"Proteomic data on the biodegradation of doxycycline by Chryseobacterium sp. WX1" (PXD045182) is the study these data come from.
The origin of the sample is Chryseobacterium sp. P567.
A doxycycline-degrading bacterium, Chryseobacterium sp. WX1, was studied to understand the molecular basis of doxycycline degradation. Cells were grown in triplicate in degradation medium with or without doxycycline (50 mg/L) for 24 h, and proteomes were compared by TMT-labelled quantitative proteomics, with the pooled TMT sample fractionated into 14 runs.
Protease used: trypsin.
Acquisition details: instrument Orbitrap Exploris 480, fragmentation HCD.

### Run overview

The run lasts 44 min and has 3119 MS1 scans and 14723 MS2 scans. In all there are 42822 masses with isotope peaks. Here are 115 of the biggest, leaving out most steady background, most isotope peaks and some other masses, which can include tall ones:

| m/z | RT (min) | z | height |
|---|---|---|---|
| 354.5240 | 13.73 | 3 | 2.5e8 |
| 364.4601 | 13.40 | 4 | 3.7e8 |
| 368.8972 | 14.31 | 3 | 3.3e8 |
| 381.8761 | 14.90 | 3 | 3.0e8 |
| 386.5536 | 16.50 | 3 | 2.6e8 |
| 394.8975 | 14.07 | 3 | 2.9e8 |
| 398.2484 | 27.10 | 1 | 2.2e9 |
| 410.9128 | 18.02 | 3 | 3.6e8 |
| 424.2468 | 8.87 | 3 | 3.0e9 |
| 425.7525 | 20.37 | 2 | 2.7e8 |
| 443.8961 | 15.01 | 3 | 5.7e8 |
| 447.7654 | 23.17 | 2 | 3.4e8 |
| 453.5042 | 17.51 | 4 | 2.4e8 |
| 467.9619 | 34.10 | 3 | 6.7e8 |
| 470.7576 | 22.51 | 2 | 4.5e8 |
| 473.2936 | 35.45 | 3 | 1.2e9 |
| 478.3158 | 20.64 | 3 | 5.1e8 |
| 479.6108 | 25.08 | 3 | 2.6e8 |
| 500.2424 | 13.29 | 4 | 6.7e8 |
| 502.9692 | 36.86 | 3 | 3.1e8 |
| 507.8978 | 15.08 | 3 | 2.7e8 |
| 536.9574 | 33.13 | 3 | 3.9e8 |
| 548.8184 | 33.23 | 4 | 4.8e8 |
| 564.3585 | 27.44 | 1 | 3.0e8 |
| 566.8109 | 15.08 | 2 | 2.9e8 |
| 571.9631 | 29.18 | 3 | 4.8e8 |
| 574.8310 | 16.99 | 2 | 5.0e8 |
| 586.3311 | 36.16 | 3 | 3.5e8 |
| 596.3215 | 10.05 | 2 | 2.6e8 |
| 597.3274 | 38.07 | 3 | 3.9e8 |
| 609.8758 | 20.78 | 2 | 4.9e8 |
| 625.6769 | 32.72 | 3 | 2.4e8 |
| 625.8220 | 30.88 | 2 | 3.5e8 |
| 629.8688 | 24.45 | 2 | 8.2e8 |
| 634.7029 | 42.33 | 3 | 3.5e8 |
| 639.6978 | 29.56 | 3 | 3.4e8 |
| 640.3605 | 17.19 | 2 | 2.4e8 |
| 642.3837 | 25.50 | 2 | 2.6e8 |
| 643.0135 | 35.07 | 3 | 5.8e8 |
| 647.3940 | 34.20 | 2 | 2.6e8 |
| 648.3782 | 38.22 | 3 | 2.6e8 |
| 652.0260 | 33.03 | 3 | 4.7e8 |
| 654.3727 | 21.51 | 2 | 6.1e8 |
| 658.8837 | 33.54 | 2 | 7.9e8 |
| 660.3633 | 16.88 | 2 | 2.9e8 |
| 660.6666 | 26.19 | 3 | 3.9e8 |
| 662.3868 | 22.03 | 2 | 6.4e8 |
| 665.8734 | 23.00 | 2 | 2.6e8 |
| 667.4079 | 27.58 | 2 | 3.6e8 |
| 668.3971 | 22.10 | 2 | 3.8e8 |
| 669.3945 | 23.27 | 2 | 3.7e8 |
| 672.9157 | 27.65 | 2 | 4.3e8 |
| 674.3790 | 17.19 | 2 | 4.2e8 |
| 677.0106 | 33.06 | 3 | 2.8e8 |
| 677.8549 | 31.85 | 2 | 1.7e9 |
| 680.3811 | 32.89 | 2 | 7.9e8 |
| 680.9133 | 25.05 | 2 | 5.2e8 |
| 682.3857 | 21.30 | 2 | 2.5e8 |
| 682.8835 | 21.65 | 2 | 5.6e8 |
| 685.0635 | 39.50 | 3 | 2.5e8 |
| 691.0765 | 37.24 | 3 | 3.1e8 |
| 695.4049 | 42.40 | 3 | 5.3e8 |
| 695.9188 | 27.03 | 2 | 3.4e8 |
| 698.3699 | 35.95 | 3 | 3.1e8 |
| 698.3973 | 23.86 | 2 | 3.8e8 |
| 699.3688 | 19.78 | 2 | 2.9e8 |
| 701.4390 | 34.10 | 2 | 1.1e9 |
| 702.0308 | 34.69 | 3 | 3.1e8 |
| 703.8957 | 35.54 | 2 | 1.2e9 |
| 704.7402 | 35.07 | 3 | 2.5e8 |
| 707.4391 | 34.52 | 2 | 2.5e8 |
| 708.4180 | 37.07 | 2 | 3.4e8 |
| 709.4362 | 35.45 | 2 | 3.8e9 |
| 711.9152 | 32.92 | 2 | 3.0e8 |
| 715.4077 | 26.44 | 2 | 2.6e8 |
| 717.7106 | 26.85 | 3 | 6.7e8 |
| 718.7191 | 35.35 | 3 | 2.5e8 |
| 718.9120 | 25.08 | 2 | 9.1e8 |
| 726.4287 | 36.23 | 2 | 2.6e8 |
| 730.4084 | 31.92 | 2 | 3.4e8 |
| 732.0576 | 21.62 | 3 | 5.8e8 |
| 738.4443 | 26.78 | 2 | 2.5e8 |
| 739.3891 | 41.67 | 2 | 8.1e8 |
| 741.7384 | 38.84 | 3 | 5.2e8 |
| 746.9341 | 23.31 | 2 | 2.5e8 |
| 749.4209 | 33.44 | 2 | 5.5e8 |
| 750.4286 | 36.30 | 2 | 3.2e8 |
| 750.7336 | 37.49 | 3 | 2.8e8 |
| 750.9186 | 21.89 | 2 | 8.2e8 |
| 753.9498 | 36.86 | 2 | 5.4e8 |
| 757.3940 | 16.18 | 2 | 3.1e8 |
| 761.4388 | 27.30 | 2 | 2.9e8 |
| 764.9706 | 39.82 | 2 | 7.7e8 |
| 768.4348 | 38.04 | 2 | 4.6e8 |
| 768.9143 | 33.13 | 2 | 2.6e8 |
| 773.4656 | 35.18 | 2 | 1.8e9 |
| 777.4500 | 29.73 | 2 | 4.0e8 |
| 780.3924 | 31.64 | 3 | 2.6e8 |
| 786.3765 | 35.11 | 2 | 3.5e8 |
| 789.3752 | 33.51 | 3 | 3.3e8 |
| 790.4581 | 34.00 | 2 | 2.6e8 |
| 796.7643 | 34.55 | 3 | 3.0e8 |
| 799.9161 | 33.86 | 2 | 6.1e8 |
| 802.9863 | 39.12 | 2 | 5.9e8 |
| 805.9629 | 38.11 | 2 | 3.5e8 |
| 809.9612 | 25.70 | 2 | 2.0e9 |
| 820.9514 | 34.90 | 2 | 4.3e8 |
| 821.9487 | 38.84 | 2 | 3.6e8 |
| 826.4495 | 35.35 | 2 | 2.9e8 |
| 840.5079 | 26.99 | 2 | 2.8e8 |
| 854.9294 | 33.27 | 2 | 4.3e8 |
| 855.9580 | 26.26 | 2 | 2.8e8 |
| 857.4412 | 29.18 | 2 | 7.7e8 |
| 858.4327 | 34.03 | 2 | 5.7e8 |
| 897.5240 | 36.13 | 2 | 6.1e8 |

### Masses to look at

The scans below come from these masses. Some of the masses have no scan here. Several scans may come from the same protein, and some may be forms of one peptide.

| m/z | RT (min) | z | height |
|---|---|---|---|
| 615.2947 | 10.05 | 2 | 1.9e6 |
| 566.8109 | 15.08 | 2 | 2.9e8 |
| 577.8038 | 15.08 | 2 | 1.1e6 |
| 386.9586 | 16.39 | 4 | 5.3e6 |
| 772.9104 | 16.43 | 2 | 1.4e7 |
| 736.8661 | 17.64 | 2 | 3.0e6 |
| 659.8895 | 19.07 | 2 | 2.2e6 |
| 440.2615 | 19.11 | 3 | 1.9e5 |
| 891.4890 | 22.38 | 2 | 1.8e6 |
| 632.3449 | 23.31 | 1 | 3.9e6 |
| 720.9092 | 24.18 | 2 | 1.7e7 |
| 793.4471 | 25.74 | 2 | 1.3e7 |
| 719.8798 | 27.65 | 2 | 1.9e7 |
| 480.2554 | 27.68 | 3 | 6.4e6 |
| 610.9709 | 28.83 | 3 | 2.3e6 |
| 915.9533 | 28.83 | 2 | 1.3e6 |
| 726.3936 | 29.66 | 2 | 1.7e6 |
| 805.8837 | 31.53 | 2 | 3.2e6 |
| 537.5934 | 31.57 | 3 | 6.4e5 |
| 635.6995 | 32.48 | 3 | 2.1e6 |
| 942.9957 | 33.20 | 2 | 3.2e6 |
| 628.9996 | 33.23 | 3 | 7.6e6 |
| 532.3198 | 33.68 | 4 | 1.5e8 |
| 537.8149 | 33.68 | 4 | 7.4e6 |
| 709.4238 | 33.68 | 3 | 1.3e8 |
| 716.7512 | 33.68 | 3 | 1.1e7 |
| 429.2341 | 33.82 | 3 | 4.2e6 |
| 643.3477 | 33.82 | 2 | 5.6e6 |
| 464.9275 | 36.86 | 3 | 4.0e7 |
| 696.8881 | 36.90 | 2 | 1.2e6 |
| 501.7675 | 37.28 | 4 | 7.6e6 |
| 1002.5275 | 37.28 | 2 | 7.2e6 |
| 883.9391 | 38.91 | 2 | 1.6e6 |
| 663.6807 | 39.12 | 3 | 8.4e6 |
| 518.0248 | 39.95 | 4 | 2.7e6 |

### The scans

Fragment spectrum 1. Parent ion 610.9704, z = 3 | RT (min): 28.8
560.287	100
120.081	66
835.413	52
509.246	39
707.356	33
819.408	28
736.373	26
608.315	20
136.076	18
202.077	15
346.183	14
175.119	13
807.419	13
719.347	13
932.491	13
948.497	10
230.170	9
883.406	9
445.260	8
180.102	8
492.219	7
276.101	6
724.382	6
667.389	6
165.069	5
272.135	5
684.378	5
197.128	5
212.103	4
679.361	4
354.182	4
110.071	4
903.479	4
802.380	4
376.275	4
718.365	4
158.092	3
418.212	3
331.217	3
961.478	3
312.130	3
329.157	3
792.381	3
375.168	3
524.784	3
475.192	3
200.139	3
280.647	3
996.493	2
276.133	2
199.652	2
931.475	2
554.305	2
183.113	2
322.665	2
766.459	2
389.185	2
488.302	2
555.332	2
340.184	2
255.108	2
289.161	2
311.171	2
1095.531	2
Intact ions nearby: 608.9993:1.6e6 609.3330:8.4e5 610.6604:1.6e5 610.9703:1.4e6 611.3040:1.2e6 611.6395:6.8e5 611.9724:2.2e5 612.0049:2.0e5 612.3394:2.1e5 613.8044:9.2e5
Peptide matches:
1. [TMT6plex]-TNDFQIM[Oxidation]QVYGNR [99%]
Peak assignments: {"b3": 560.287, "imm F": 120.081, "b5": 835.413, "y4": 509.246, "b4": 707.356, "y7-CH4SO": 819.408, "y6": 736.373, "y5": 608.315, "imm Y": 136.076, "y3": 346.183, "y1": 175.119, "a5": 807.419, "y6-NH3": 719.347, "y8-CH4SO": 932.491, "b6": 948.497, "intact tag": 230.170, "y7": 883.406, "b2": 445.260, "y4-NH3": 492.219, "internal M[Oxidation]Q": 276.101, "y2-NH3": 272.135, "a4": 679.361, "y1-NH3": 158.092, "b1": 331.217, "y3-NH3": 329.157, "internal M[Oxidation]QV": 375.168, "y8": 996.493, "internal FQ": 276.133, "b6-NH3": 931.475, "internal QIM[Oxidation]": 389.185, "y2": 289.161, "b7": 1095.531}

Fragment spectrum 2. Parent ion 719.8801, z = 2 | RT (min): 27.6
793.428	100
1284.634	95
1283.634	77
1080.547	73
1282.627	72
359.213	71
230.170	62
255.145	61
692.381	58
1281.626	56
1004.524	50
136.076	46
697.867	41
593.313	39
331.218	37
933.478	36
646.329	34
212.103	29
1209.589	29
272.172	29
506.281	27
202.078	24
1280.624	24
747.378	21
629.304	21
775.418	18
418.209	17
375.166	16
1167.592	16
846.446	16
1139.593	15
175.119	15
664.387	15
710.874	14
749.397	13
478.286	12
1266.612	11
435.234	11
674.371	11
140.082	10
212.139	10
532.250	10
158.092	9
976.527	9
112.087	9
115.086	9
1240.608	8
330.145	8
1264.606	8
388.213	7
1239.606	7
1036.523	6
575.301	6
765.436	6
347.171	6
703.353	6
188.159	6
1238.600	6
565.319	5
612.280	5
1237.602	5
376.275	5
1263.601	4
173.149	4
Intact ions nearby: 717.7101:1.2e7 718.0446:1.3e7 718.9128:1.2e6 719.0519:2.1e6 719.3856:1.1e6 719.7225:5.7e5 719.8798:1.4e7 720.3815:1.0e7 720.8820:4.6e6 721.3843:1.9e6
Peptide matches:
1. [TMT6plex]-EFSVTPNYPR [99%]
Peak assignments: {"b5": 793.428, "y9": 1080.547, "b1": 359.213, "intact tag": 230.170, "y2-NH3": 255.145, "b4": 692.381, "b7": 1004.524, "imm Y": 136.076, "b3": 593.313, "a1": 331.218, "y8": 933.478, "y5": 646.329, "internal PN": 212.103, "y2": 272.172, "b2": 506.281, "y6": 747.378, "y5-NH3": 629.304, "b5-H2O": 775.418, "y3-NH3": 418.209, "internal PNY": 375.166, "b8": 1167.592, "y7": 846.446, "a8": 1139.593, "y1": 175.119, "a4": 664.387, "precursor-H2O++": 710.874, "a2": 478.286, "y3": 435.234, "b4-H2O": 674.371, "y4-NH3": 532.250, "y1-NH3": 158.092, "a7": 976.527, "imm R-NH3": 112.087, "b3-H2O": 575.301, "a5": 765.436, "a3": 565.319}

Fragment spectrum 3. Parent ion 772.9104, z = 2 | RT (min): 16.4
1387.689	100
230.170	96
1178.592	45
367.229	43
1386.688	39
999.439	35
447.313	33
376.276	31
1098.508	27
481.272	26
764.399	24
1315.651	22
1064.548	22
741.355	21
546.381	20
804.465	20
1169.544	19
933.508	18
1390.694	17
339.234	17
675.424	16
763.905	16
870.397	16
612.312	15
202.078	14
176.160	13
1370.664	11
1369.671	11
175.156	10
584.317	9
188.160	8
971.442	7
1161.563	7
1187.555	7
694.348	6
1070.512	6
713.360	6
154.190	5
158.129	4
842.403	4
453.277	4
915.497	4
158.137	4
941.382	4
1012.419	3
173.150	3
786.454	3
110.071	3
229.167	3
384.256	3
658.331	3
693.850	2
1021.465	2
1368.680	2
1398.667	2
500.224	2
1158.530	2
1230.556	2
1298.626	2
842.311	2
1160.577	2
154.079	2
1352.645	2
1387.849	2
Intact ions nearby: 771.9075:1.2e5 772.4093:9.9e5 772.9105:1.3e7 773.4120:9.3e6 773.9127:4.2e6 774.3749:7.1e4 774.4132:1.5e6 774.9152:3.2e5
Peptide matches:
1. [TMT6plex]-HNMEEEVAK[TMT6plex] [99%]
Peak assignments: {"intact tag": 230.170, "y8": 1178.592, "b1": 367.229, "b6": 999.439, "y2": 447.313, "y1": 376.276, "b7": 1098.508, "b2": 481.272, "precursor-NH3++": 764.399, "y7": 1064.548, "b4": 741.355, "y3": 546.381, "y5": 804.465, "b8": 1169.544, "y6": 933.508, "a1": 339.234, "y4": 675.424, "precursor-H2O++": 763.905, "b5": 870.397, "b3": 612.312, "a3": 584.317, "a6": 971.442, "y8-NH3": 1161.563, "a7": 1070.512, "a4": 713.360, "a5": 842.403, "a2": 453.277, "y6-H2O": 915.497, "y5-H2O": 786.454, "imm H": 110.071, "b6++": 500.224, "y8-H2O": 1160.577}

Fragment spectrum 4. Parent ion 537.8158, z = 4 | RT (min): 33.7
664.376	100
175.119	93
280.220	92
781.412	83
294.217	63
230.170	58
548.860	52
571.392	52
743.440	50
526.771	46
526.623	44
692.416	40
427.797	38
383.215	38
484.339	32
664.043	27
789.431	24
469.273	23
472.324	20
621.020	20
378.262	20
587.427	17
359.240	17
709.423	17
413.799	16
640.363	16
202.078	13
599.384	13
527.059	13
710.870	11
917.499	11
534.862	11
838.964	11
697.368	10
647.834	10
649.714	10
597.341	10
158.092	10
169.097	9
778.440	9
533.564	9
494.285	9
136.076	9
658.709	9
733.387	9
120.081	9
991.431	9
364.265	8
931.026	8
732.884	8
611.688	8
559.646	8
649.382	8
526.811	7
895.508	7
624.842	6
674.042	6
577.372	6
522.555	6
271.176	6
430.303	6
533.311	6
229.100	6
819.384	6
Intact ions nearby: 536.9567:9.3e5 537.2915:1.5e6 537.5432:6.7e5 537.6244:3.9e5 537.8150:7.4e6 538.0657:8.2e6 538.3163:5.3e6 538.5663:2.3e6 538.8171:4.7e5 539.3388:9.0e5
Peptide matches:
1. [TMT6plex]-K[TMT6plex]PAVLETADGDVIAIR and a sodium ion in place of a proton (+21.982 Da), position not fixed by the fragments [90%]
Peak assignments: {"y1": 175.119, "y15++": 781.412, "b1++": 294.217, "intact tag": 230.170, "b6++": 548.860, "y5": 571.392, "y7": 743.440, "y10++": 526.771, "b4++": 427.797, "b5++": 484.339, "b11++": 789.431, "y4": 472.324, "b3++": 378.262, "b1": 587.427, "y3": 359.240, "b7++": 599.384, "b12++": 838.964, "y13++": 697.368, "y12++": 647.834, "y1-NH3": 158.092, "internal PA": 169.097, "precursor-NH3++++": 533.564, "y14++ iso1": 733.387, "b14++": 931.026, "y14++": 732.884, "b13++": 895.508, "y2-NH3": 271.176, "precursor-H2O++++": 533.311}

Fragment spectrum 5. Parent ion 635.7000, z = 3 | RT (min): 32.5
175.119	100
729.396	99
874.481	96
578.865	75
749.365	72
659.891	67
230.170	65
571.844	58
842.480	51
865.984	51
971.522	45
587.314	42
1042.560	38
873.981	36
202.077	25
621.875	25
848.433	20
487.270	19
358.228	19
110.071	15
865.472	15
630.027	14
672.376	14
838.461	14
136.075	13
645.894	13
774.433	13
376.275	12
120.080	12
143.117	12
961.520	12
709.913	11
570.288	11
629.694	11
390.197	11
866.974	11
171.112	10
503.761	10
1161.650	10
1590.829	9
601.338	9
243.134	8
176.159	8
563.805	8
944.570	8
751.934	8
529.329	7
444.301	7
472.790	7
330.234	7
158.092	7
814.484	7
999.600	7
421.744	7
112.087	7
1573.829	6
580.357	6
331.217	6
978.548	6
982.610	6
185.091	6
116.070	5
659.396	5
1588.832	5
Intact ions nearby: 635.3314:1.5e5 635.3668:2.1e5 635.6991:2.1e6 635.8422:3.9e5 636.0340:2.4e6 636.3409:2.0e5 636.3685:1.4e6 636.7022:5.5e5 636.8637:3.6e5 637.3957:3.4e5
Peptide matches:
1. [TMT6plex]-QEFDVLK[TMT6plex]PSIDR [99%]
Peak assignments: {"y1": 175.119, "y8++": 578.865, "b4": 749.365, "b7++": 659.891, "intact tag": 230.170, "b11++": 865.984, "y5": 587.314, "b5": 848.433, "b2": 487.270, "b1": 358.228, "precursor-NH3+++": 630.027, "y11++": 774.433, "imm F": 120.080, "b6": 961.520, "y10++": 709.913, "y5-NH3": 570.288, "precursor-H2O+++": 629.694, "y6": 944.570, "b9++": 751.934, "y7++": 529.329, "y6++": 472.790, "a1": 330.234, "y1-NH3": 158.092, "imm R-NH3": 112.087, "internal PS": 185.091}

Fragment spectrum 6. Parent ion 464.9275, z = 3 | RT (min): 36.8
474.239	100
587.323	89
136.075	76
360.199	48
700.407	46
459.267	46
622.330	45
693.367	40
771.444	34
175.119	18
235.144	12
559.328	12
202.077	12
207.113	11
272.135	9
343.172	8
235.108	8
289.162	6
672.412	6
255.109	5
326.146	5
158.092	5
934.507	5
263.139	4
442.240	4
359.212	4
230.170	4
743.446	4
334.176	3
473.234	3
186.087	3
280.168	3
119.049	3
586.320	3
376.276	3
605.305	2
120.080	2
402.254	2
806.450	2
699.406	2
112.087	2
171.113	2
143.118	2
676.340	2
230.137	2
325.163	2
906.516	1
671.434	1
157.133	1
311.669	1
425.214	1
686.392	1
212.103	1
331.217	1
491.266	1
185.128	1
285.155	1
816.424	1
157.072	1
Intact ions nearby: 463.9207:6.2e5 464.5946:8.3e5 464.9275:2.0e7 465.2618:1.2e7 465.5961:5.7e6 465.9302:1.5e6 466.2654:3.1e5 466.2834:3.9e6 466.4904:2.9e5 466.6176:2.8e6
Peptide matches:
1. [TMT6plex]-EDILAYVANR [99%]
Peak assignments: {"b2": 474.239, "b3": 587.323, "imm Y": 136.075, "y3": 360.199, "b4": 700.407, "y4": 459.267, "y5": 622.330, "y6": 693.367, "b5": 771.444, "y1": 175.119, "internal YV-CO": 235.144, "a3": 559.328, "internal AY-CO": 207.113, "y2-NH3": 272.135, "y3-NH3": 343.172, "internal AY": 235.108, "y2": 289.162, "a4": 672.412, "y1-NH3": 158.092, "b6": 934.507, "internal YV": 263.139, "y4-NH3": 442.240, "b1": 359.212, "intact tag": 230.170, "a5": 743.446, "internal AYV": 334.176, "internal AN": 186.087, "y5-NH3": 605.305, "y7": 806.450, "imm R-NH3": 112.087, "internal VA": 171.113, "internal VA-CO": 143.118, "y6-NH3": 676.340, "y4++": 230.137, "a6": 906.516, "internal LA-CO": 157.133, "y5++": 311.669, "a1": 331.217, "internal LA": 185.128, "internal VAN": 285.155}

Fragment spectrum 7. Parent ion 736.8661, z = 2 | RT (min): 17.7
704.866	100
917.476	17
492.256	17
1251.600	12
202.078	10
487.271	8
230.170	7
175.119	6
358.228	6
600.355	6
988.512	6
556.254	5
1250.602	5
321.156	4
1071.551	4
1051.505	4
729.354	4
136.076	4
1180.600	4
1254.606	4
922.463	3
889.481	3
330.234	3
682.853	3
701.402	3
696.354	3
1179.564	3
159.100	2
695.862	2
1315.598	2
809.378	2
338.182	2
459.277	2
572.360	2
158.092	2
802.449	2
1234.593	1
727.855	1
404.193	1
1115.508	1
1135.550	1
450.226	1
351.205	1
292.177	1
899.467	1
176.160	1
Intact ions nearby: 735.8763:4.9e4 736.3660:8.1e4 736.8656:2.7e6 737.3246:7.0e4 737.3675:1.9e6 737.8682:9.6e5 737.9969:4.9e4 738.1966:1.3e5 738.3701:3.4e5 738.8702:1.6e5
Peptide matches:
1. [TMT6plex]-QEITTDAM[Oxidation]YR [99%]
Peak assignments: {"precursor-CH4SO++": 704.866, "b6": 917.476, "y4-CH4SO": 492.256, "b2": 487.271, "intact tag": 230.170, "y1": 175.119, "b1": 358.228, "b3": 600.355, "b7": 988.512, "y4": 556.254, "y2-NH3": 321.156, "b8-CH4SO": 1071.551, "y9-CH4SO": 1051.505, "imm Y": 136.076, "y8-CH4SO": 922.463, "a6": 889.481, "a1": 330.234, "b4": 701.402, "y7-CH4SO": 809.378, "y2": 338.182, "a2": 459.277, "a3": 572.360, "y1-NH3": 158.092, "b5": 802.449, "precursor-H2O++": 727.855, "y9": 1115.508, "b8": 1135.550, "b6-H2O": 899.467}

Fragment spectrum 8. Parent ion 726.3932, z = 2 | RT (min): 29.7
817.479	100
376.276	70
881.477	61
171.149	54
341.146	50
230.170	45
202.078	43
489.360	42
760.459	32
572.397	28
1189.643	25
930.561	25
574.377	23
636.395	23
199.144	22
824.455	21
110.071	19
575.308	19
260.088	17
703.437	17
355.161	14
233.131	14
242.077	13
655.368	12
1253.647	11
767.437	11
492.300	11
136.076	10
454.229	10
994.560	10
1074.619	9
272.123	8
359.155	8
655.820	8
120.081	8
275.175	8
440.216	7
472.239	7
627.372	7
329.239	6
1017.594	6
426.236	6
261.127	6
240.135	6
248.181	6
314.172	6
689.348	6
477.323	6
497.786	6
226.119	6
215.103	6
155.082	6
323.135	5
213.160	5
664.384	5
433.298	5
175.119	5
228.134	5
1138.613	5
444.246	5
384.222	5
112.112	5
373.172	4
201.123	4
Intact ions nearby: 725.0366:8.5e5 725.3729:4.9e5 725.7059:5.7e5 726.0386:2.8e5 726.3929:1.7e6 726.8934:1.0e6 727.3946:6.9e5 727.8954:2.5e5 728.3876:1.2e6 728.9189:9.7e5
Peptide matches:
1. VVDGSLGGMM[Oxidation]LK[TMT6plex] [98%]
Peak assignments: {"y6-CH4SO": 817.479, "y1": 376.276, "y6": 881.477, "a2": 171.149, "intact tag": 230.170, "y2": 489.360, "y5-CH4SO": 760.459, "y3-CH4SO": 572.397, "y10-CH4SO": 1189.643, "y7-CH4SO": 930.561, "y3": 636.395, "b2": 199.144, "y5": 824.455, "internal DGS": 260.088, "y4-CH4SO": 703.437, "internal DGS-H2O": 242.077, "y10": 1253.647, "y4": 767.437, "y7": 994.560, "y9-CH4SO": 1074.619, "internal VDG": 272.123, "internal VDGS": 359.155, "b5-H2O": 440.216, "y8-CH4SO": 1017.594, "b3": 314.172, "y7++": 497.786, "internal LGG": 228.134, "y9": 1138.613, "internal DGSL": 373.172}

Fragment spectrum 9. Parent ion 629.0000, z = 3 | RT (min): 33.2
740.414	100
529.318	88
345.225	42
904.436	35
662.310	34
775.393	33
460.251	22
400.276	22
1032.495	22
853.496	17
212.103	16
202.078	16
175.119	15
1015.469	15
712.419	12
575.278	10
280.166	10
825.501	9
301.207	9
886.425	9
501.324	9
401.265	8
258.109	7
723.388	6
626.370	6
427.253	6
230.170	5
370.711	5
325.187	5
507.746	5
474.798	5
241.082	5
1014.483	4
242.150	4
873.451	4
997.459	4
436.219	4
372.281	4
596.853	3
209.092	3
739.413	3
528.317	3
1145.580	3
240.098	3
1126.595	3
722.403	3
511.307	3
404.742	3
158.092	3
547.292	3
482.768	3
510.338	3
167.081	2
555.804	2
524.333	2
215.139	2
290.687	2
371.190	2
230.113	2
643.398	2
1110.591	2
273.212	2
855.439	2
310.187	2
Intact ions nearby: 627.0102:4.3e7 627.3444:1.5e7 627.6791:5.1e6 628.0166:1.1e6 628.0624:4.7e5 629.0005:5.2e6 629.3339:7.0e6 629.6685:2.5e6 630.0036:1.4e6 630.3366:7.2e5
Peptide matches:
1. [TMT6plex]-AVEPNIQQ[Deamidated]LSDDGLR [98%]
Peak assignments: {"b5": 740.414, "b3": 529.318, "y3": 345.225, "y8": 904.436, "y6": 662.310, "y7": 775.393, "y4": 460.251, "b2": 400.276, "y9": 1032.495, "b6": 853.496, "internal PN": 212.103, "y1": 175.119, "y9-NH3": 1015.469, "a5": 712.419, "y5": 575.278, "a6": 825.501, "b1": 301.207, "y8-H2O": 886.425, "a3": 501.324, "internal QQ[Deamidated]": 258.109, "b5-NH3": 723.388, "b4": 626.370, "intact tag": 230.170, "internal PNI": 325.187, "y9-H2O++": 507.746, "y9-H2O": 1014.483, "internal IQ": 242.150, "a2": 372.281, "y10": 1145.580, "b5-H2O": 722.403, "b3-H2O": 511.307, "y1-NH3": 158.092, "internal IQQ[Deamidated]": 371.190, "internal QQ[Deamidated]-CO": 230.113, "b8": 1110.591, "a1": 273.212}

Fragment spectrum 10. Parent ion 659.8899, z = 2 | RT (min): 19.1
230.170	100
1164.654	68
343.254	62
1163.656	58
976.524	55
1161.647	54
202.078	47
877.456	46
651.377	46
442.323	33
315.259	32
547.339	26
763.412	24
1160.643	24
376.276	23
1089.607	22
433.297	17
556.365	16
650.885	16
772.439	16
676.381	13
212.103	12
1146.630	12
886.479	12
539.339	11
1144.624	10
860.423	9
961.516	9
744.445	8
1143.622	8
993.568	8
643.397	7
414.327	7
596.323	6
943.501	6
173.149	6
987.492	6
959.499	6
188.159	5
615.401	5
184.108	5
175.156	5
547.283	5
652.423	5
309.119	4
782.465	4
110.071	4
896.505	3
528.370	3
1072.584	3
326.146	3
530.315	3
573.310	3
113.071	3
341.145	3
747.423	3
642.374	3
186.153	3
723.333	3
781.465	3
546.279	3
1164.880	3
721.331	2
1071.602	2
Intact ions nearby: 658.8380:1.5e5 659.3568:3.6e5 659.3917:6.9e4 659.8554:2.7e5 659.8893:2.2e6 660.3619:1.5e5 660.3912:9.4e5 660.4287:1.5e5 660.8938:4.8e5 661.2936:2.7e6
Peptide matches:
1. [TMT6plex]-LVNSENGK[TMT6plex] [99%]
Peak assignments: {"intact tag": 230.170, "b1": 343.254, "y7": 976.524, "y6": 877.456, "precursor-NH3++": 651.377, "b2": 442.323, "a1": 315.259, "y3": 547.339, "y5": 763.412, "y1": 376.276, "y2": 433.297, "b3": 556.365, "precursor-H2O++": 650.885, "b5": 772.439, "y4": 676.381, "b6": 886.479, "b3-NH3": 539.339, "y6-NH3": 860.423, "a5": 744.445, "b4": 643.397, "a2": 414.327, "b7": 943.501, "y7-NH3": 959.499, "a4": 615.401, "a3": 528.370, "y3-NH3": 530.315}

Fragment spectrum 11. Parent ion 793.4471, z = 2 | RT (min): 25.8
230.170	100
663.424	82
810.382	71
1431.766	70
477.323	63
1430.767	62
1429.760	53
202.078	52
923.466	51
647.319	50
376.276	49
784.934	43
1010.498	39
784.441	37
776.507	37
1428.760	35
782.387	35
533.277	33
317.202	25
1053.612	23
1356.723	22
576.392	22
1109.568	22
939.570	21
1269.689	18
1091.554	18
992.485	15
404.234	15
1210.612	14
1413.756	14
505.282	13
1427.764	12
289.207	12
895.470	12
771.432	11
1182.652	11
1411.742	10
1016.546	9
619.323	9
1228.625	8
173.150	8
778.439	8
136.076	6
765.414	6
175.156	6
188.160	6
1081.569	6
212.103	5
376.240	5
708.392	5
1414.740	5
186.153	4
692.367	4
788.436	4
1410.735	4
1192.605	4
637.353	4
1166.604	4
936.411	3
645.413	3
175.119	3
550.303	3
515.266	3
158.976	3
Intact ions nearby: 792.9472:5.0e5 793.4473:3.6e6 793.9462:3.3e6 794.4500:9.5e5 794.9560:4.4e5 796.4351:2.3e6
Peptide matches:
1. [TMT6plex]-SSENYISVTK[TMT6plex] [85%]
2. [TMT6plex]-SSENYLSVTK[TMT6plex] [15%]
The I/L forms fit the peaks equally well.
Peak assignments, taking the likeliest candidate: {"intact tag": 230.170, "y4": 663.424, "b5": 810.382, "y2": 477.323, "b6": 923.466, "b4": 647.319, "y1": 376.276, "precursor-NH3++": 784.934, "b7": 1010.498, "precursor-H2O++": 784.441, "y5": 776.507, "a5": 782.387, "b3": 533.277, "b1": 317.202, "y7": 1053.612, "y3": 576.392, "b8": 1109.568, "y6": 939.570, "y9": 1269.689, "b8-H2O": 1091.554, "b7-H2O": 992.485, "b2": 404.234, "b9": 1210.612, "a3": 505.282, "a1": 289.207, "a6": 895.470, "y8": 1182.652, "a4": 619.323, "imm Y": 136.076, "a8": 1081.569, "a2": 376.240, "b9-H2O": 1192.605, "y4-H2O": 645.413, "b3-H2O": 515.266}

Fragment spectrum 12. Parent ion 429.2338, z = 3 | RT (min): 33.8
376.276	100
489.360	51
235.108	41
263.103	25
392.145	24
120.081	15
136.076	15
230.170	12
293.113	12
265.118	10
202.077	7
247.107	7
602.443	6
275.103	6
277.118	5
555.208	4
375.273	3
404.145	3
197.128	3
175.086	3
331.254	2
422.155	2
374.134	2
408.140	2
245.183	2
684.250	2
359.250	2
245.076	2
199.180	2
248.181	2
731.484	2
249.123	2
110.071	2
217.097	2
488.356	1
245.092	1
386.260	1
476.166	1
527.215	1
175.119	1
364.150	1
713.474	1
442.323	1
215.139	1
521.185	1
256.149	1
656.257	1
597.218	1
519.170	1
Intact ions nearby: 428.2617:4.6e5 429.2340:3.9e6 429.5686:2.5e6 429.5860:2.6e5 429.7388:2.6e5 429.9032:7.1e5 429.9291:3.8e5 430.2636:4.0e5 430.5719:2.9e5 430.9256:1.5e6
Peptide matches:
1. DFEYEIIK[TMT6plex] [99%]
Peak assignments: {"y1": 376.276, "y2": 489.360, "a2": 235.108, "b2": 263.103, "b3": 392.145, "imm F": 120.081, "imm Y": 136.076, "intact tag": 230.170, "internal EY": 293.113, "internal EY-CO": 265.118, "y3": 602.443, "internal EY-H2O": 275.103, "internal FE": 277.118, "b4": 555.208, "internal EYE-H2O": 404.145, "internal EYE": 422.155, "b3-H2O": 374.134, "y2++": 245.183, "b5": 684.250, "y1-NH3": 359.250, "y4": 731.484, "internal FE-CO": 249.123, "b2-H2O": 245.092, "a4": 527.215, "a3": 364.150, "y4-H2O": 713.474, "a5": 656.257}

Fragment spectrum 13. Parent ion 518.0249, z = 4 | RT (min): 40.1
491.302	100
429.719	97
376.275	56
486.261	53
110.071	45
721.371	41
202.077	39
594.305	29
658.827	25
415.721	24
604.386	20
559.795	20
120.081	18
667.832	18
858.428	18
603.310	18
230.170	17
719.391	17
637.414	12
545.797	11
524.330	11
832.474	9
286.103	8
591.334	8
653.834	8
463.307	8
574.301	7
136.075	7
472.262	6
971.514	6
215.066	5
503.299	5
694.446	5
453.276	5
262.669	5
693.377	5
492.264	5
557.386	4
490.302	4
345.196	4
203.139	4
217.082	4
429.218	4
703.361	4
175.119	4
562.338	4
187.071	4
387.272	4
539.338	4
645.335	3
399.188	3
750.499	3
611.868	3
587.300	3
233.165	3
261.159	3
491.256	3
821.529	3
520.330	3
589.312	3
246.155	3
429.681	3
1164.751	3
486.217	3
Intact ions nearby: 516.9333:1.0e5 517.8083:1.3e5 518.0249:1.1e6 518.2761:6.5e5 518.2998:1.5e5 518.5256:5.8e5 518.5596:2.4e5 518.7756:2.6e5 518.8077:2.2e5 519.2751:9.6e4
Peptide matches:
1. [TMT6plex]-QESFHLFSEMIDK[TMT6plex] [99%]
Peak assignments: {"y2": 491.302, "b5++": 429.719, "y1": 376.275, "b6++": 486.261, "imm H": 110.071, "b4": 721.371, "b8-H2O++": 594.305, "b9-H2O++": 658.827, "y3": 604.386, "b7++": 559.795, "imm F": 120.081, "b9++": 667.832, "b5": 858.428, "b8++": 603.310, "intact tag": 230.170, "b3": 574.301, "b6": 971.514, "a4": 693.377, "internal ES": 217.082, "b4-H2O": 703.361, "internal LF-CO": 233.165, "internal LF": 261.159, "y2++": 246.155}

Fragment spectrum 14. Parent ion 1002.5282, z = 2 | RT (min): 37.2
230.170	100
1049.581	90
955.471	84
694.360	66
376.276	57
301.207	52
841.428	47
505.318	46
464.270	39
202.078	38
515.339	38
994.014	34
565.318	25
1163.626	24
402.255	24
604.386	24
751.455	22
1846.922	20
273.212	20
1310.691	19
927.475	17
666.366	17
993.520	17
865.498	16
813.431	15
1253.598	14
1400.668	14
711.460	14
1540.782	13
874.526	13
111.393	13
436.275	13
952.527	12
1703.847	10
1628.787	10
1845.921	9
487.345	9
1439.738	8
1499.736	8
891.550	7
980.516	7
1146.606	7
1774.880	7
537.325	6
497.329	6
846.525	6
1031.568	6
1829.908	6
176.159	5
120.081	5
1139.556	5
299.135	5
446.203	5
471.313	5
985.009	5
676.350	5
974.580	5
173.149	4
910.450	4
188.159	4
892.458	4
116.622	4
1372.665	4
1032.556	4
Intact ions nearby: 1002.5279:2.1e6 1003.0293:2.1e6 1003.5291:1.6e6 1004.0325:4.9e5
Peptide matches:
1. [TMT6plex]-AYTEFNPSNFVEK[TMT6plex] [99%]
Peak assignments: {"intact tag": 230.170, "y7": 1049.581, "b6": 955.471, "b4": 694.360, "y1": 376.276, "b1": 301.207, "b5": 841.428, "y2": 505.318, "b2": 464.270, "precursor-NH3++": 994.014, "b3": 565.318, "y8": 1163.626, "y3": 604.386, "y4": 751.455, "a1": 273.212, "y9": 1310.691, "a6": 927.475, "a4": 666.366, "precursor-H2O++": 993.520, "y5": 865.498, "a5": 813.431, "b9": 1253.598, "b10": 1400.668, "y11": 1540.782, "a2": 436.275, "y6": 952.527, "y12": 1703.847, "b12": 1628.787, "y10": 1439.738, "b11": 1499.736, "y8-NH3": 1146.606, "a3": 537.325, "y7-H2O": 1031.568, "imm F": 120.081, "b8": 1139.556, "internal NPS": 299.135, "internal FNPS": 446.203, "b4-H2O": 676.350, "a10": 1372.665, "y7-NH3": 1032.556}

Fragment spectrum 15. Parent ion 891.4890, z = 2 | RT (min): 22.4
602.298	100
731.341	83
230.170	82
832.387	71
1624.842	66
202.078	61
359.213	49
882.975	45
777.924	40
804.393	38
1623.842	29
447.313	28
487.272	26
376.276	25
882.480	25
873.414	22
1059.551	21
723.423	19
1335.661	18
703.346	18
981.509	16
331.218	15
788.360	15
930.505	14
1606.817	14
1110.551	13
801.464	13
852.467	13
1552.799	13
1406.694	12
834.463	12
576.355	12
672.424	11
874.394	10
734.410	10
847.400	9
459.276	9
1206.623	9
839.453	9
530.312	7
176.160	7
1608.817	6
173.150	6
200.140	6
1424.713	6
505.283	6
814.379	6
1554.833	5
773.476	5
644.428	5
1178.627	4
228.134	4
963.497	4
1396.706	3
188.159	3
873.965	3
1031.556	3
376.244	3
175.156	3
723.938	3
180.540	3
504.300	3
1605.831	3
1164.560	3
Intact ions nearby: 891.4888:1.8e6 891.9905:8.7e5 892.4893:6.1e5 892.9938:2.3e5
Peptide matches:
1. NLSK[TMT6plex]EEEFEAK[TMT6plex] [99%]
Peak assignments: {"intact tag": 230.170, "precursor-NH3++": 882.975, "y9++": 777.924, "y2": 447.313, "y1": 376.276, "precursor-H2O++": 882.480, "b7": 1059.551, "y4": 723.423, "b9": 1335.661, "y6": 981.509, "b6": 930.505, "y7": 1110.551, "b5": 801.464, "y5": 852.467, "b10": 1406.694, "y10++": 834.463, "y3": 576.355, "b4": 672.424, "y8++": 734.410, "b8": 1206.623, "a2": 200.140, "y9": 1554.833, "a5": 773.476, "a4": 644.428, "a8": 1178.627, "b2": 228.134, "y6-H2O": 963.497, "a7": 1031.556}

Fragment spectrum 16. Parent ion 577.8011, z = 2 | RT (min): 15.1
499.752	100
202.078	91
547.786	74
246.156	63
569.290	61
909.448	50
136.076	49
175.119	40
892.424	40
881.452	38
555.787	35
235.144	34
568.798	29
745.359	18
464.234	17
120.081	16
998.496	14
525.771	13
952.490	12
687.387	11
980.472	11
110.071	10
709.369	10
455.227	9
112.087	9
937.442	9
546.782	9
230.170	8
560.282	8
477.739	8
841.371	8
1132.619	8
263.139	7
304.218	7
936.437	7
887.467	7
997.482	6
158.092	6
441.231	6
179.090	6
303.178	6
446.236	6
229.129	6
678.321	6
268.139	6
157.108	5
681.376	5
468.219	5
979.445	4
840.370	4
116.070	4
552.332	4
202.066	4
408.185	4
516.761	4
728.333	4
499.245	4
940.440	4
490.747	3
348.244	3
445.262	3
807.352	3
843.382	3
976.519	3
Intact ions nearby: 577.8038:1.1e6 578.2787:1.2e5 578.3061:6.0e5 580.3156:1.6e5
Peptide matches:
1. [TMT6plex]-TNIEAEAR plus a sodium ion in place of a proton (+21.982 Da), site not determined [45%]
2. [TMT6plex]-TNLEAEAR + a sodium ion in place of a proton (+21.982 Da) (site open) [45%]
The I/L forms fit the peaks equally well.
Peak assignments, taking the likeliest candidate: {"y2": 246.156, "precursor-NH3++": 569.290, "b6": 909.448, "y1": 175.119, "b6-NH3": 892.424, "a6": 881.452, "precursor-H2O++": 568.798, "b4": 687.387, "imm R-NH3": 112.087, "intact tag": 230.170, "y1-NH3": 158.092, "y2-NH3": 229.129, "y1-H2O": 157.108, "y4": 468.219, "b2": 445.262}

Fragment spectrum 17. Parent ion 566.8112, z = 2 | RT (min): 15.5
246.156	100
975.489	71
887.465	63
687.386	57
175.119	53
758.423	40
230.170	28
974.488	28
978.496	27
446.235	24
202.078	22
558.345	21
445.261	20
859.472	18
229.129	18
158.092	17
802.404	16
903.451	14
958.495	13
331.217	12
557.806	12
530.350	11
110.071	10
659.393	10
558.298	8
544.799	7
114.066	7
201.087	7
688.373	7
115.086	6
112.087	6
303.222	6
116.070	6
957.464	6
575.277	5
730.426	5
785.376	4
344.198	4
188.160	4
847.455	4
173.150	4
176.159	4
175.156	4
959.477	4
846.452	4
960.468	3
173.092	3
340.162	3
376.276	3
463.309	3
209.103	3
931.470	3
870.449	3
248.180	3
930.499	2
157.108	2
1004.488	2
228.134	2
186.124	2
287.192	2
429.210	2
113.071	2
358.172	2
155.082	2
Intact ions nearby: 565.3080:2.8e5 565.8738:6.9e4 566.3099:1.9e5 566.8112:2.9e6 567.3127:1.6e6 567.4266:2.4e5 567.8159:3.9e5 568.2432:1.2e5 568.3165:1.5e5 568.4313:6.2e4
Peptide matches:
1. [TMT6plex]-TNIEAEAR [80%]
2. [TMT6plex]-TNLEAEAR [15%]
The I/L forms fit the peaks equally well.
Peak assignments, taking the likeliest candidate: {"y2": 246.156, "b6": 887.465, "b4": 687.386, "y1": 175.119, "b5": 758.423, "intact tag": 230.170, "y4": 446.235, "b3": 558.345, "b2": 445.261, "a6": 859.472, "y2-NH3": 229.129, "y1-NH3": 158.092, "y7": 802.404, "b7": 958.495, "b1": 331.217, "precursor-H2O++": 557.806, "a3": 530.350, "a4": 659.393, "precursor-NH3++": 558.298, "internal EA": 201.087, "imm R-NH3": 112.087, "a1": 303.222, "y5": 575.277, "a5": 730.426, "y7-NH3": 785.376, "internal EA-CO": 173.092, "y1-H2O": 157.108, "internal NI": 228.134, "y4-NH3": 429.210, "y3-NH3": 358.172}

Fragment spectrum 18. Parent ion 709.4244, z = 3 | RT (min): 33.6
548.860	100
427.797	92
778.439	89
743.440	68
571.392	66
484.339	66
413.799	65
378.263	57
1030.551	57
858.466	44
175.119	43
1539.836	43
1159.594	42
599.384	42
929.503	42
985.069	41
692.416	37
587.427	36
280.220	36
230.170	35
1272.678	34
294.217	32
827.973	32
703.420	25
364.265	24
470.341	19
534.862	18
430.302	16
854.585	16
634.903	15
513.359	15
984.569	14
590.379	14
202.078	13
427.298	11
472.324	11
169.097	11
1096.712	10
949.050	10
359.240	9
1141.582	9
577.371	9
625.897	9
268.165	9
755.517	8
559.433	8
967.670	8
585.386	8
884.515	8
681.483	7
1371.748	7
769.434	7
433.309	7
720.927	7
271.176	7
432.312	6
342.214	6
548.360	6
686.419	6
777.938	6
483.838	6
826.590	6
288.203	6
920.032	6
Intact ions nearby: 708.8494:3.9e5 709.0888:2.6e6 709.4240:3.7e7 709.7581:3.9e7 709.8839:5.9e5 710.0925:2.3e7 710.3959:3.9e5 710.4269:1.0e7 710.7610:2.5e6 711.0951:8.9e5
Relative to scan 4, the neutral mass is about 21.98 Da lighter. The peaks in common include that scan's b5++, b6++, b7++, y1, y3, y4, y5 and y7. Shifted by that mass, divided by the ion's charge: scan 4's b11++ to 778.439, b12++ to 827.973, b13++ to 884.515, b14++ to 920.032.
Peptide matches:
1. [TMT6plex]-K[TMT6plex]PAVLETADGDVIAIR [99%]
Peak assignments: {"b6++": 548.860, "b4++": 427.797, "b11++": 778.439, "y7": 743.440, "y5": 571.392, "b5++": 484.339, "b3++": 378.263, "y10": 1030.551, "y8": 858.466, "y1": 175.119, "y15": 1539.836, "y11": 1159.594, "b7++": 599.384, "y9": 929.503, "b9++": 692.416, "b1": 587.427, "intact tag": 230.170, "y12": 1272.678, "b1++": 294.217, "b12++": 827.973, "precursor-H2O+++": 703.420, "b4": 854.585, "b8++": 634.903, "b7-H2O++": 590.379, "y4": 472.324, "internal PA": 169.097, "b6": 1096.712, "y3": 359.240, "y11-H2O": 1141.582, "b8-H2O++": 625.897, "internal PAV": 268.165, "b3": 755.517, "a1": 559.433, "b5": 967.670, "b13++": 884.515, "y13": 1371.748, "b11-H2O++": 769.434, "b10++": 720.927, "y2-NH3": 271.176, "y3-NH3": 342.214, "y6": 686.419, "a4": 826.590, "y2": 288.203, "b14++": 920.032}

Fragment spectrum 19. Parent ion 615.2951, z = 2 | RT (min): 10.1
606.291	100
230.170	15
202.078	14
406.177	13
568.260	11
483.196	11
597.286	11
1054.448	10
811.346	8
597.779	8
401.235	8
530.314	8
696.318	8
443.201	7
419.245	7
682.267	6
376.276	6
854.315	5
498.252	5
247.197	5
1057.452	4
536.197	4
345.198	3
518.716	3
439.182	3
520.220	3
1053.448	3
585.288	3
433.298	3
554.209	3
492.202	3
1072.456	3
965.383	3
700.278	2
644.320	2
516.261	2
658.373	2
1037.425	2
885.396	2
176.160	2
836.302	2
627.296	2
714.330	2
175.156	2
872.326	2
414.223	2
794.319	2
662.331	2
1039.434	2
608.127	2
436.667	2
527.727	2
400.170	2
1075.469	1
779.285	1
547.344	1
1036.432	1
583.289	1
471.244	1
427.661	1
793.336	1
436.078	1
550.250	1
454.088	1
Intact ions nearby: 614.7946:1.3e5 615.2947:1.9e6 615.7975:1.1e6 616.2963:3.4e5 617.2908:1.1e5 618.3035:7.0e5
Peptide matches: none found

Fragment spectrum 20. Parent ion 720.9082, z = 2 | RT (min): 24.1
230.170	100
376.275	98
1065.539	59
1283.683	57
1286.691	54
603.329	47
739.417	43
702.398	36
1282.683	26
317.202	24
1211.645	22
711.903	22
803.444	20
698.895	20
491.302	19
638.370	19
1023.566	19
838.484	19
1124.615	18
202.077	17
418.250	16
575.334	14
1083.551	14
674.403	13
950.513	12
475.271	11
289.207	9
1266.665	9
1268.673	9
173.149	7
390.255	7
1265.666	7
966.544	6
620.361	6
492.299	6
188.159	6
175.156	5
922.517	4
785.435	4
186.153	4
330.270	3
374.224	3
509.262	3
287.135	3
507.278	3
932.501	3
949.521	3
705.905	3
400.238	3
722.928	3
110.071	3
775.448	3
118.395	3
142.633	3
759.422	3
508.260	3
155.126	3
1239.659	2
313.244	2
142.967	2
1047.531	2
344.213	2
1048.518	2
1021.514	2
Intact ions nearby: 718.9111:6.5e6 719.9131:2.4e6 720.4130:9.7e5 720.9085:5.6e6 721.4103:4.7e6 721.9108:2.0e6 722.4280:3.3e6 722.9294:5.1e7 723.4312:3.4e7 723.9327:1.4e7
Peptide matches:
1. [TMT6plex]-STGQVTFDK[TMT6plex] [99%]
Peak assignments: {"intact tag": 230.170, "y1": 376.275, "b8": 1065.539, "b4": 603.329, "y4": 739.417, "b5": 702.398, "b1": 317.202, "precursor-H2O++": 711.903, "b6": 803.444, "y2": 491.302, "y3": 638.370, "y7": 1023.566, "y5": 838.484, "y8": 1124.615, "b2": 418.250, "a4": 575.334, "a5": 674.403, "b7": 950.513, "b3": 475.271, "a1": 289.207, "a2": 390.255, "y6": 966.544, "y3-H2O": 620.361, "a7": 922.517, "b6-H2O": 785.435, "internal TGQ": 287.135, "b7-H2O": 932.501, "y6-NH3": 949.521, "b2-H2O": 400.238, "a6": 775.448, "b8-H2O": 1047.531, "b8-NH3": 1048.518}

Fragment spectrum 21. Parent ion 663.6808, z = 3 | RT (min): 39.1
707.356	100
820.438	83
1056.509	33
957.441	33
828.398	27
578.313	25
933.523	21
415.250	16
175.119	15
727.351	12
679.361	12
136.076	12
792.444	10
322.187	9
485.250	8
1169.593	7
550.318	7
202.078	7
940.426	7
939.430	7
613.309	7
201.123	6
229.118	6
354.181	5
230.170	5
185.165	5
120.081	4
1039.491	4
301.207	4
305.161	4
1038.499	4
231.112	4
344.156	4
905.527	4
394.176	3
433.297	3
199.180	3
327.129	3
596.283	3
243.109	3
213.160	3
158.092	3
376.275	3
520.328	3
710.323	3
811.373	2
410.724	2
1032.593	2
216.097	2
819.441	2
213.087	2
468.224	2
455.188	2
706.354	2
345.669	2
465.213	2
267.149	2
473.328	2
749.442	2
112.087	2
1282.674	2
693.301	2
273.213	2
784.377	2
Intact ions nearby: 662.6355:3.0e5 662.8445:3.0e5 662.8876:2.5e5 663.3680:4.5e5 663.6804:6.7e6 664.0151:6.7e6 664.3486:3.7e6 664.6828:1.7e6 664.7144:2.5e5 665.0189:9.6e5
Peptide matches:
1. [TMT6plex]-ANYELIVETNQYFR [99%]
Peak assignments: {"b4": 707.356, "b5": 820.438, "y8": 1056.509, "y7": 957.441, "y6": 828.398, "b3": 578.313, "b6": 933.523, "b2": 415.250, "y1": 175.119, "y5": 727.351, "a4": 679.361, "imm Y": 136.076, "a5": 792.444, "y2": 322.187, "y3": 485.250, "y9": 1169.593, "a3": 550.318, "y7-H2O iso1": 940.426, "y7-H2O": 939.430, "y4": 613.309, "internal VE-CO": 201.123, "internal VE": 229.118, "intact tag": 230.170, "internal IV-CO": 185.165, "imm F": 120.081, "y8-NH3": 1039.491, "b1": 301.207, "y2-NH3": 305.161, "y8-H2O": 1038.499, "internal TNQ": 344.156, "a6": 905.527, "y4-NH3": 596.283, "internal NQ": 243.109, "internal IV": 213.160, "y1-NH3": 158.092, "y5-NH3": 710.323, "y6-NH3": 811.373, "b7": 1032.593, "internal TN": 216.097, "y3-NH3": 468.224, "imm R-NH3": 112.087, "y10": 1282.674, "a1": 273.213}

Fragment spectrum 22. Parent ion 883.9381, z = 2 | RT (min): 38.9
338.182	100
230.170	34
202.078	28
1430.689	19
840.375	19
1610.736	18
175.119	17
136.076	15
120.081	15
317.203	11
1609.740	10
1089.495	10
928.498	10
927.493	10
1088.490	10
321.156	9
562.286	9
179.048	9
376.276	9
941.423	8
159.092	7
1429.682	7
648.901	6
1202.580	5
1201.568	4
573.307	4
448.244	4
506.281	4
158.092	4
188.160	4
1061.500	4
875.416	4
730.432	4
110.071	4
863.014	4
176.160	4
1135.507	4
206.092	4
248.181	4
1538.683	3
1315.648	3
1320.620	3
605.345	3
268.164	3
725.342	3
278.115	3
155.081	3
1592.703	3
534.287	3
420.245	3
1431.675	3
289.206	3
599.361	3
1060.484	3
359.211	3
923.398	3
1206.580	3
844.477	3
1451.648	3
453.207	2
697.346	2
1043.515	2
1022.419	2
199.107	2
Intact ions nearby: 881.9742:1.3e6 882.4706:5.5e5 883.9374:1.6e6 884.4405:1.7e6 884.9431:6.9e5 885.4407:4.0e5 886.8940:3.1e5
Peptide matches:
1. [TMT6plex]-SMNYDTFILDYR [99%]
Peak assignments: {"y2": 338.182, "intact tag": 230.170, "b5": 840.375, "y1": 175.119, "imm Y": 136.076, "imm F": 120.081, "b1": 317.203, "b7 iso1": 1089.495, "y7 iso1": 928.498, "y7": 927.493, "b7": 1088.490, "y2-NH3": 321.156, "b3": 562.286, "b6": 941.423, "b10": 1429.682, "b8 iso1": 1202.580, "b8": 1201.568, "b2": 448.244, "y1-NH3": 158.092, "precursor-NH3++": 875.416, "b4": 725.342, "internal NY": 278.115, "a3": 534.287, "a2": 420.245, "a1": 289.206, "y3": 453.207}

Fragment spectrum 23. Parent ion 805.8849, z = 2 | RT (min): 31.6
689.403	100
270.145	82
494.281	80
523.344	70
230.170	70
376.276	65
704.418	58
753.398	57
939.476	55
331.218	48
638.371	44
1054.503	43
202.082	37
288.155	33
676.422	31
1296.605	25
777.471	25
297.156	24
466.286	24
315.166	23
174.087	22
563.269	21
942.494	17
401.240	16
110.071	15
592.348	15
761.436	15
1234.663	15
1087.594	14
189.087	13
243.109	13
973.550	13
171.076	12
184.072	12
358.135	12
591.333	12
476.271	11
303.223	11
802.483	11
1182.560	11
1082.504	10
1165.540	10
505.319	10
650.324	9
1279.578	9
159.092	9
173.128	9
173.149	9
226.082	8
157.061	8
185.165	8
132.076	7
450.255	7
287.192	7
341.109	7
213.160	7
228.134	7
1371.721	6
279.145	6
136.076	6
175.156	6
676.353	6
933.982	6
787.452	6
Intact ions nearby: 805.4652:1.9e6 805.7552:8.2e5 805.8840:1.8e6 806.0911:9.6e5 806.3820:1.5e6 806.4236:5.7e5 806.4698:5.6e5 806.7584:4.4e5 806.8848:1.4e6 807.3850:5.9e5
Peptide matches:
1. NSINQDWDDFK[TMT6plex] [99%]
Peak assignments: {"y2": 523.344, "intact tag": 230.170, "y1": 376.276, "y4": 753.398, "y5": 939.476, "y3": 638.371, "y6": 1054.503, "b2": 202.082, "y8": 1296.605, "b3-H2O": 297.156, "b3": 315.166, "a2": 174.087, "b2-H2O": 184.072, "internal NQD": 358.135, "y7": 1182.560, "y7-NH3": 1165.540, "y8-NH3": 1279.578, "imm W": 159.092}

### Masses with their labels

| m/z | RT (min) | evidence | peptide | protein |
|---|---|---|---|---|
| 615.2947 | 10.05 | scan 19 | unknown | - |
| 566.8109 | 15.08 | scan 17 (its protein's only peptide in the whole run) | [TMT6plex]-TNIEAEAR (I or L uncertain) | RagB/SusD family nutrient uptake outer membrane protein (A0AAD1DV30) (rests on one peptide) |
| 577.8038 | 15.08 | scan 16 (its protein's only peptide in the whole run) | [TMT6plex]-TNIEAEAR + a sodium ion in place of a proton (+21.982 Da) (site open) (I or L uncertain) | RagB/SusD family nutrient uptake outer membrane protein (A0AAD1DV30) (rests on one peptide) |
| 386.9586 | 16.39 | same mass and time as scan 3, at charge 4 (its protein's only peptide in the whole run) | [TMT6plex]-HNMEEEVAK[TMT6plex] | Polysaccharide export protein (A0A411DQV3) (rests on one peptide) |
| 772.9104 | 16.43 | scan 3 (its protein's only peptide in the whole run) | [TMT6plex]-HNMEEEVAK[TMT6plex] | Polysaccharide export protein (A0A411DQV3) (rests on one peptide) |
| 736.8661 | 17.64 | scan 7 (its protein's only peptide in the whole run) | [TMT6plex]-QEITTDAM[Oxidation]YR | lptB (rests on one peptide) |
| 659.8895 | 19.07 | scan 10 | [TMT6plex]-LVNSENGK[TMT6plex] | Alpha-2-macroglobulin domain-containing protein (A0A411DIF3) |
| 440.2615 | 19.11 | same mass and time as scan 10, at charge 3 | [TMT6plex]-LVNSENGK[TMT6plex] | Alpha-2-macroglobulin domain-containing protein (A0A411DIF3) |
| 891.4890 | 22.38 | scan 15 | NLSK[TMT6plex]EEEFEAK[TMT6plex] | secA |
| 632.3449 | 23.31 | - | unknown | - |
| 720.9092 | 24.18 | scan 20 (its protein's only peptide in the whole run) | [TMT6plex]-STGQVTFDK[TMT6plex] | TonB-dependent receptor (A0A411DJK7) (rests on one peptide) |
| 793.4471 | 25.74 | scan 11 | [TMT6plex]-SSENYISVTK[TMT6plex] | Alpha-2-macroglobulin domain-containing protein (A0A411DIF3) |
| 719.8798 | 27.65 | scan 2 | [TMT6plex]-EFSVTPNYPR | Alpha-2-macroglobulin domain-containing protein (A0A411DIF3) |
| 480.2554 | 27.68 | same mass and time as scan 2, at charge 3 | [TMT6plex]-EFSVTPNYPR | Alpha-2-macroglobulin domain-containing protein (A0A411DIF3) |
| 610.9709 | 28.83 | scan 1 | [TMT6plex]-TNDFQIM[Oxidation]QVYGNR | Alpha-2-macroglobulin domain-containing protein (A0A411DIF3) |
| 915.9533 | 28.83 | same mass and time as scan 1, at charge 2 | [TMT6plex]-TNDFQIM[Oxidation]QVYGNR | Alpha-2-macroglobulin domain-containing protein (A0A411DIF3) |
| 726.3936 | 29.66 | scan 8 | VVDGSLGGMM[Oxidation]LK[TMT6plex] | Dihydrolipoamide acetyltransferase component of pyruvate dehydrogenase complex (A0AAD0YYC0) |
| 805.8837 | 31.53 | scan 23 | NSINQDWDDFK[TMT6plex] | Alpha-2-macroglobulin domain-containing protein (A0A411DIF3) |
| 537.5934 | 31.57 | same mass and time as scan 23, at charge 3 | NSINQDWDDFK[TMT6plex] | Alpha-2-macroglobulin domain-containing protein (A0A411DIF3) |
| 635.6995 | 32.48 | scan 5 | [TMT6plex]-QEFDVLK[TMT6plex]PSIDR | secA |
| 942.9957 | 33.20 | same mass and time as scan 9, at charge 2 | [TMT6plex]-AVEPNIQQ[Deamidated]LSDDGLR | secA |
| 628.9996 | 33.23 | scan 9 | [TMT6plex]-AVEPNIQQ[Deamidated]LSDDGLR | secA |
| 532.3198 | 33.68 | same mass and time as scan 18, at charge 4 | [TMT6plex]-K[TMT6plex]PAVLETADGDVIAIR | Dihydrolipoamide acetyltransferase component of pyruvate dehydrogenase complex (A0AAD0YYC0) |
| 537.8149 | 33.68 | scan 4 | [TMT6plex]-K[TMT6plex]PAVLETADGDVIAIR + a sodium ion in place of a proton (+21.982 Da) (site open) | Dihydrolipoamide acetyltransferase component of pyruvate dehydrogenase complex (A0AAD0YYC0) |
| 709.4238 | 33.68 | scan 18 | [TMT6plex]-K[TMT6plex]PAVLETADGDVIAIR | Dihydrolipoamide acetyltransferase component of pyruvate dehydrogenase complex (A0AAD0YYC0) |
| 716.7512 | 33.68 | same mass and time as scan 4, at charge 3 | [TMT6plex]-K[TMT6plex]PAVLETADGDVIAIR, carrying a sodium ion in place of a proton (+21.982 Da) at an undetermined site | Dihydrolipoamide acetyltransferase component of pyruvate dehydrogenase complex (A0AAD0YYC0) |
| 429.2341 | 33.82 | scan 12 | DFEYEIIK[TMT6plex] | secA |
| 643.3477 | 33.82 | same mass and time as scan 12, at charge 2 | DFEYEIIK[TMT6plex] | secA |
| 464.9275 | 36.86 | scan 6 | [TMT6plex]-EDILAYVANR | a variant or close relative of Dihydrolipoamide acetyltransferase component of pyruvate dehydrogenase complex (A0AAD0YYC0) |
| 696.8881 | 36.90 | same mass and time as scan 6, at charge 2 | [TMT6plex]-EDILAYVANR | a variant or close relative of Dihydrolipoamide acetyltransferase component of pyruvate dehydrogenase complex (A0AAD0YYC0) |
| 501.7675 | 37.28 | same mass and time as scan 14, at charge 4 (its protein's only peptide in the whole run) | [TMT6plex]-AYTEFNPSNFVEK[TMT6plex] | S9 family peptidase (A0A411DME2) (rests on one peptide) |
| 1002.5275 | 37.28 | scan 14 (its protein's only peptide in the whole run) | [TMT6plex]-AYTEFNPSNFVEK[TMT6plex] | S9 family peptidase (A0A411DME2) (rests on one peptide) |
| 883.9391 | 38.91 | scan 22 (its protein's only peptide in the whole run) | [TMT6plex]-SMNYDTFILDYR | Alpha/beta fold hydrolase (A0A411DSI9) (rests on one peptide) |
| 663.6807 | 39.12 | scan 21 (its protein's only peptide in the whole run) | [TMT6plex]-ANYELIVETNQYFR | Winged helix-turn-helix transcriptional regulator (A0A411DMQ8) (rests on one peptide) |
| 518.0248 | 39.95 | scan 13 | [TMT6plex]-QESFHLFSEMIDK[TMT6plex] | secA |

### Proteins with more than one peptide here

- Scans 1, 2, 10, 11 and 23: 5 peptides of Alpha-2-macroglobulin domain-containing protein (EU348_02905, A0A411DIF3, Chryseobacterium indologenes). These scans cover residues 463-470, 522-534, 1269-1278, 1523-1533 and 1834-1843 of its 1977 residues.
- Scans 4, 6, 8 and 18: 3 peptides of Dihydrolipoamide acetyltransferase component of pyruvate dehydrogenase complex (EG352_04380, A0AAD0YYC0, Chryseobacterium indologenes) or of its close relatives.
- Scans 5, 9, 12, 13 and 15: 5 peptides of Protein translocase subunit SecA (secA, A0A1Z3W5Y9, Chryseobacterium indologenes). These scans cover residues 32-46, 327-338, 465-475, 852-859 and 996-1008 of its 1024 residues.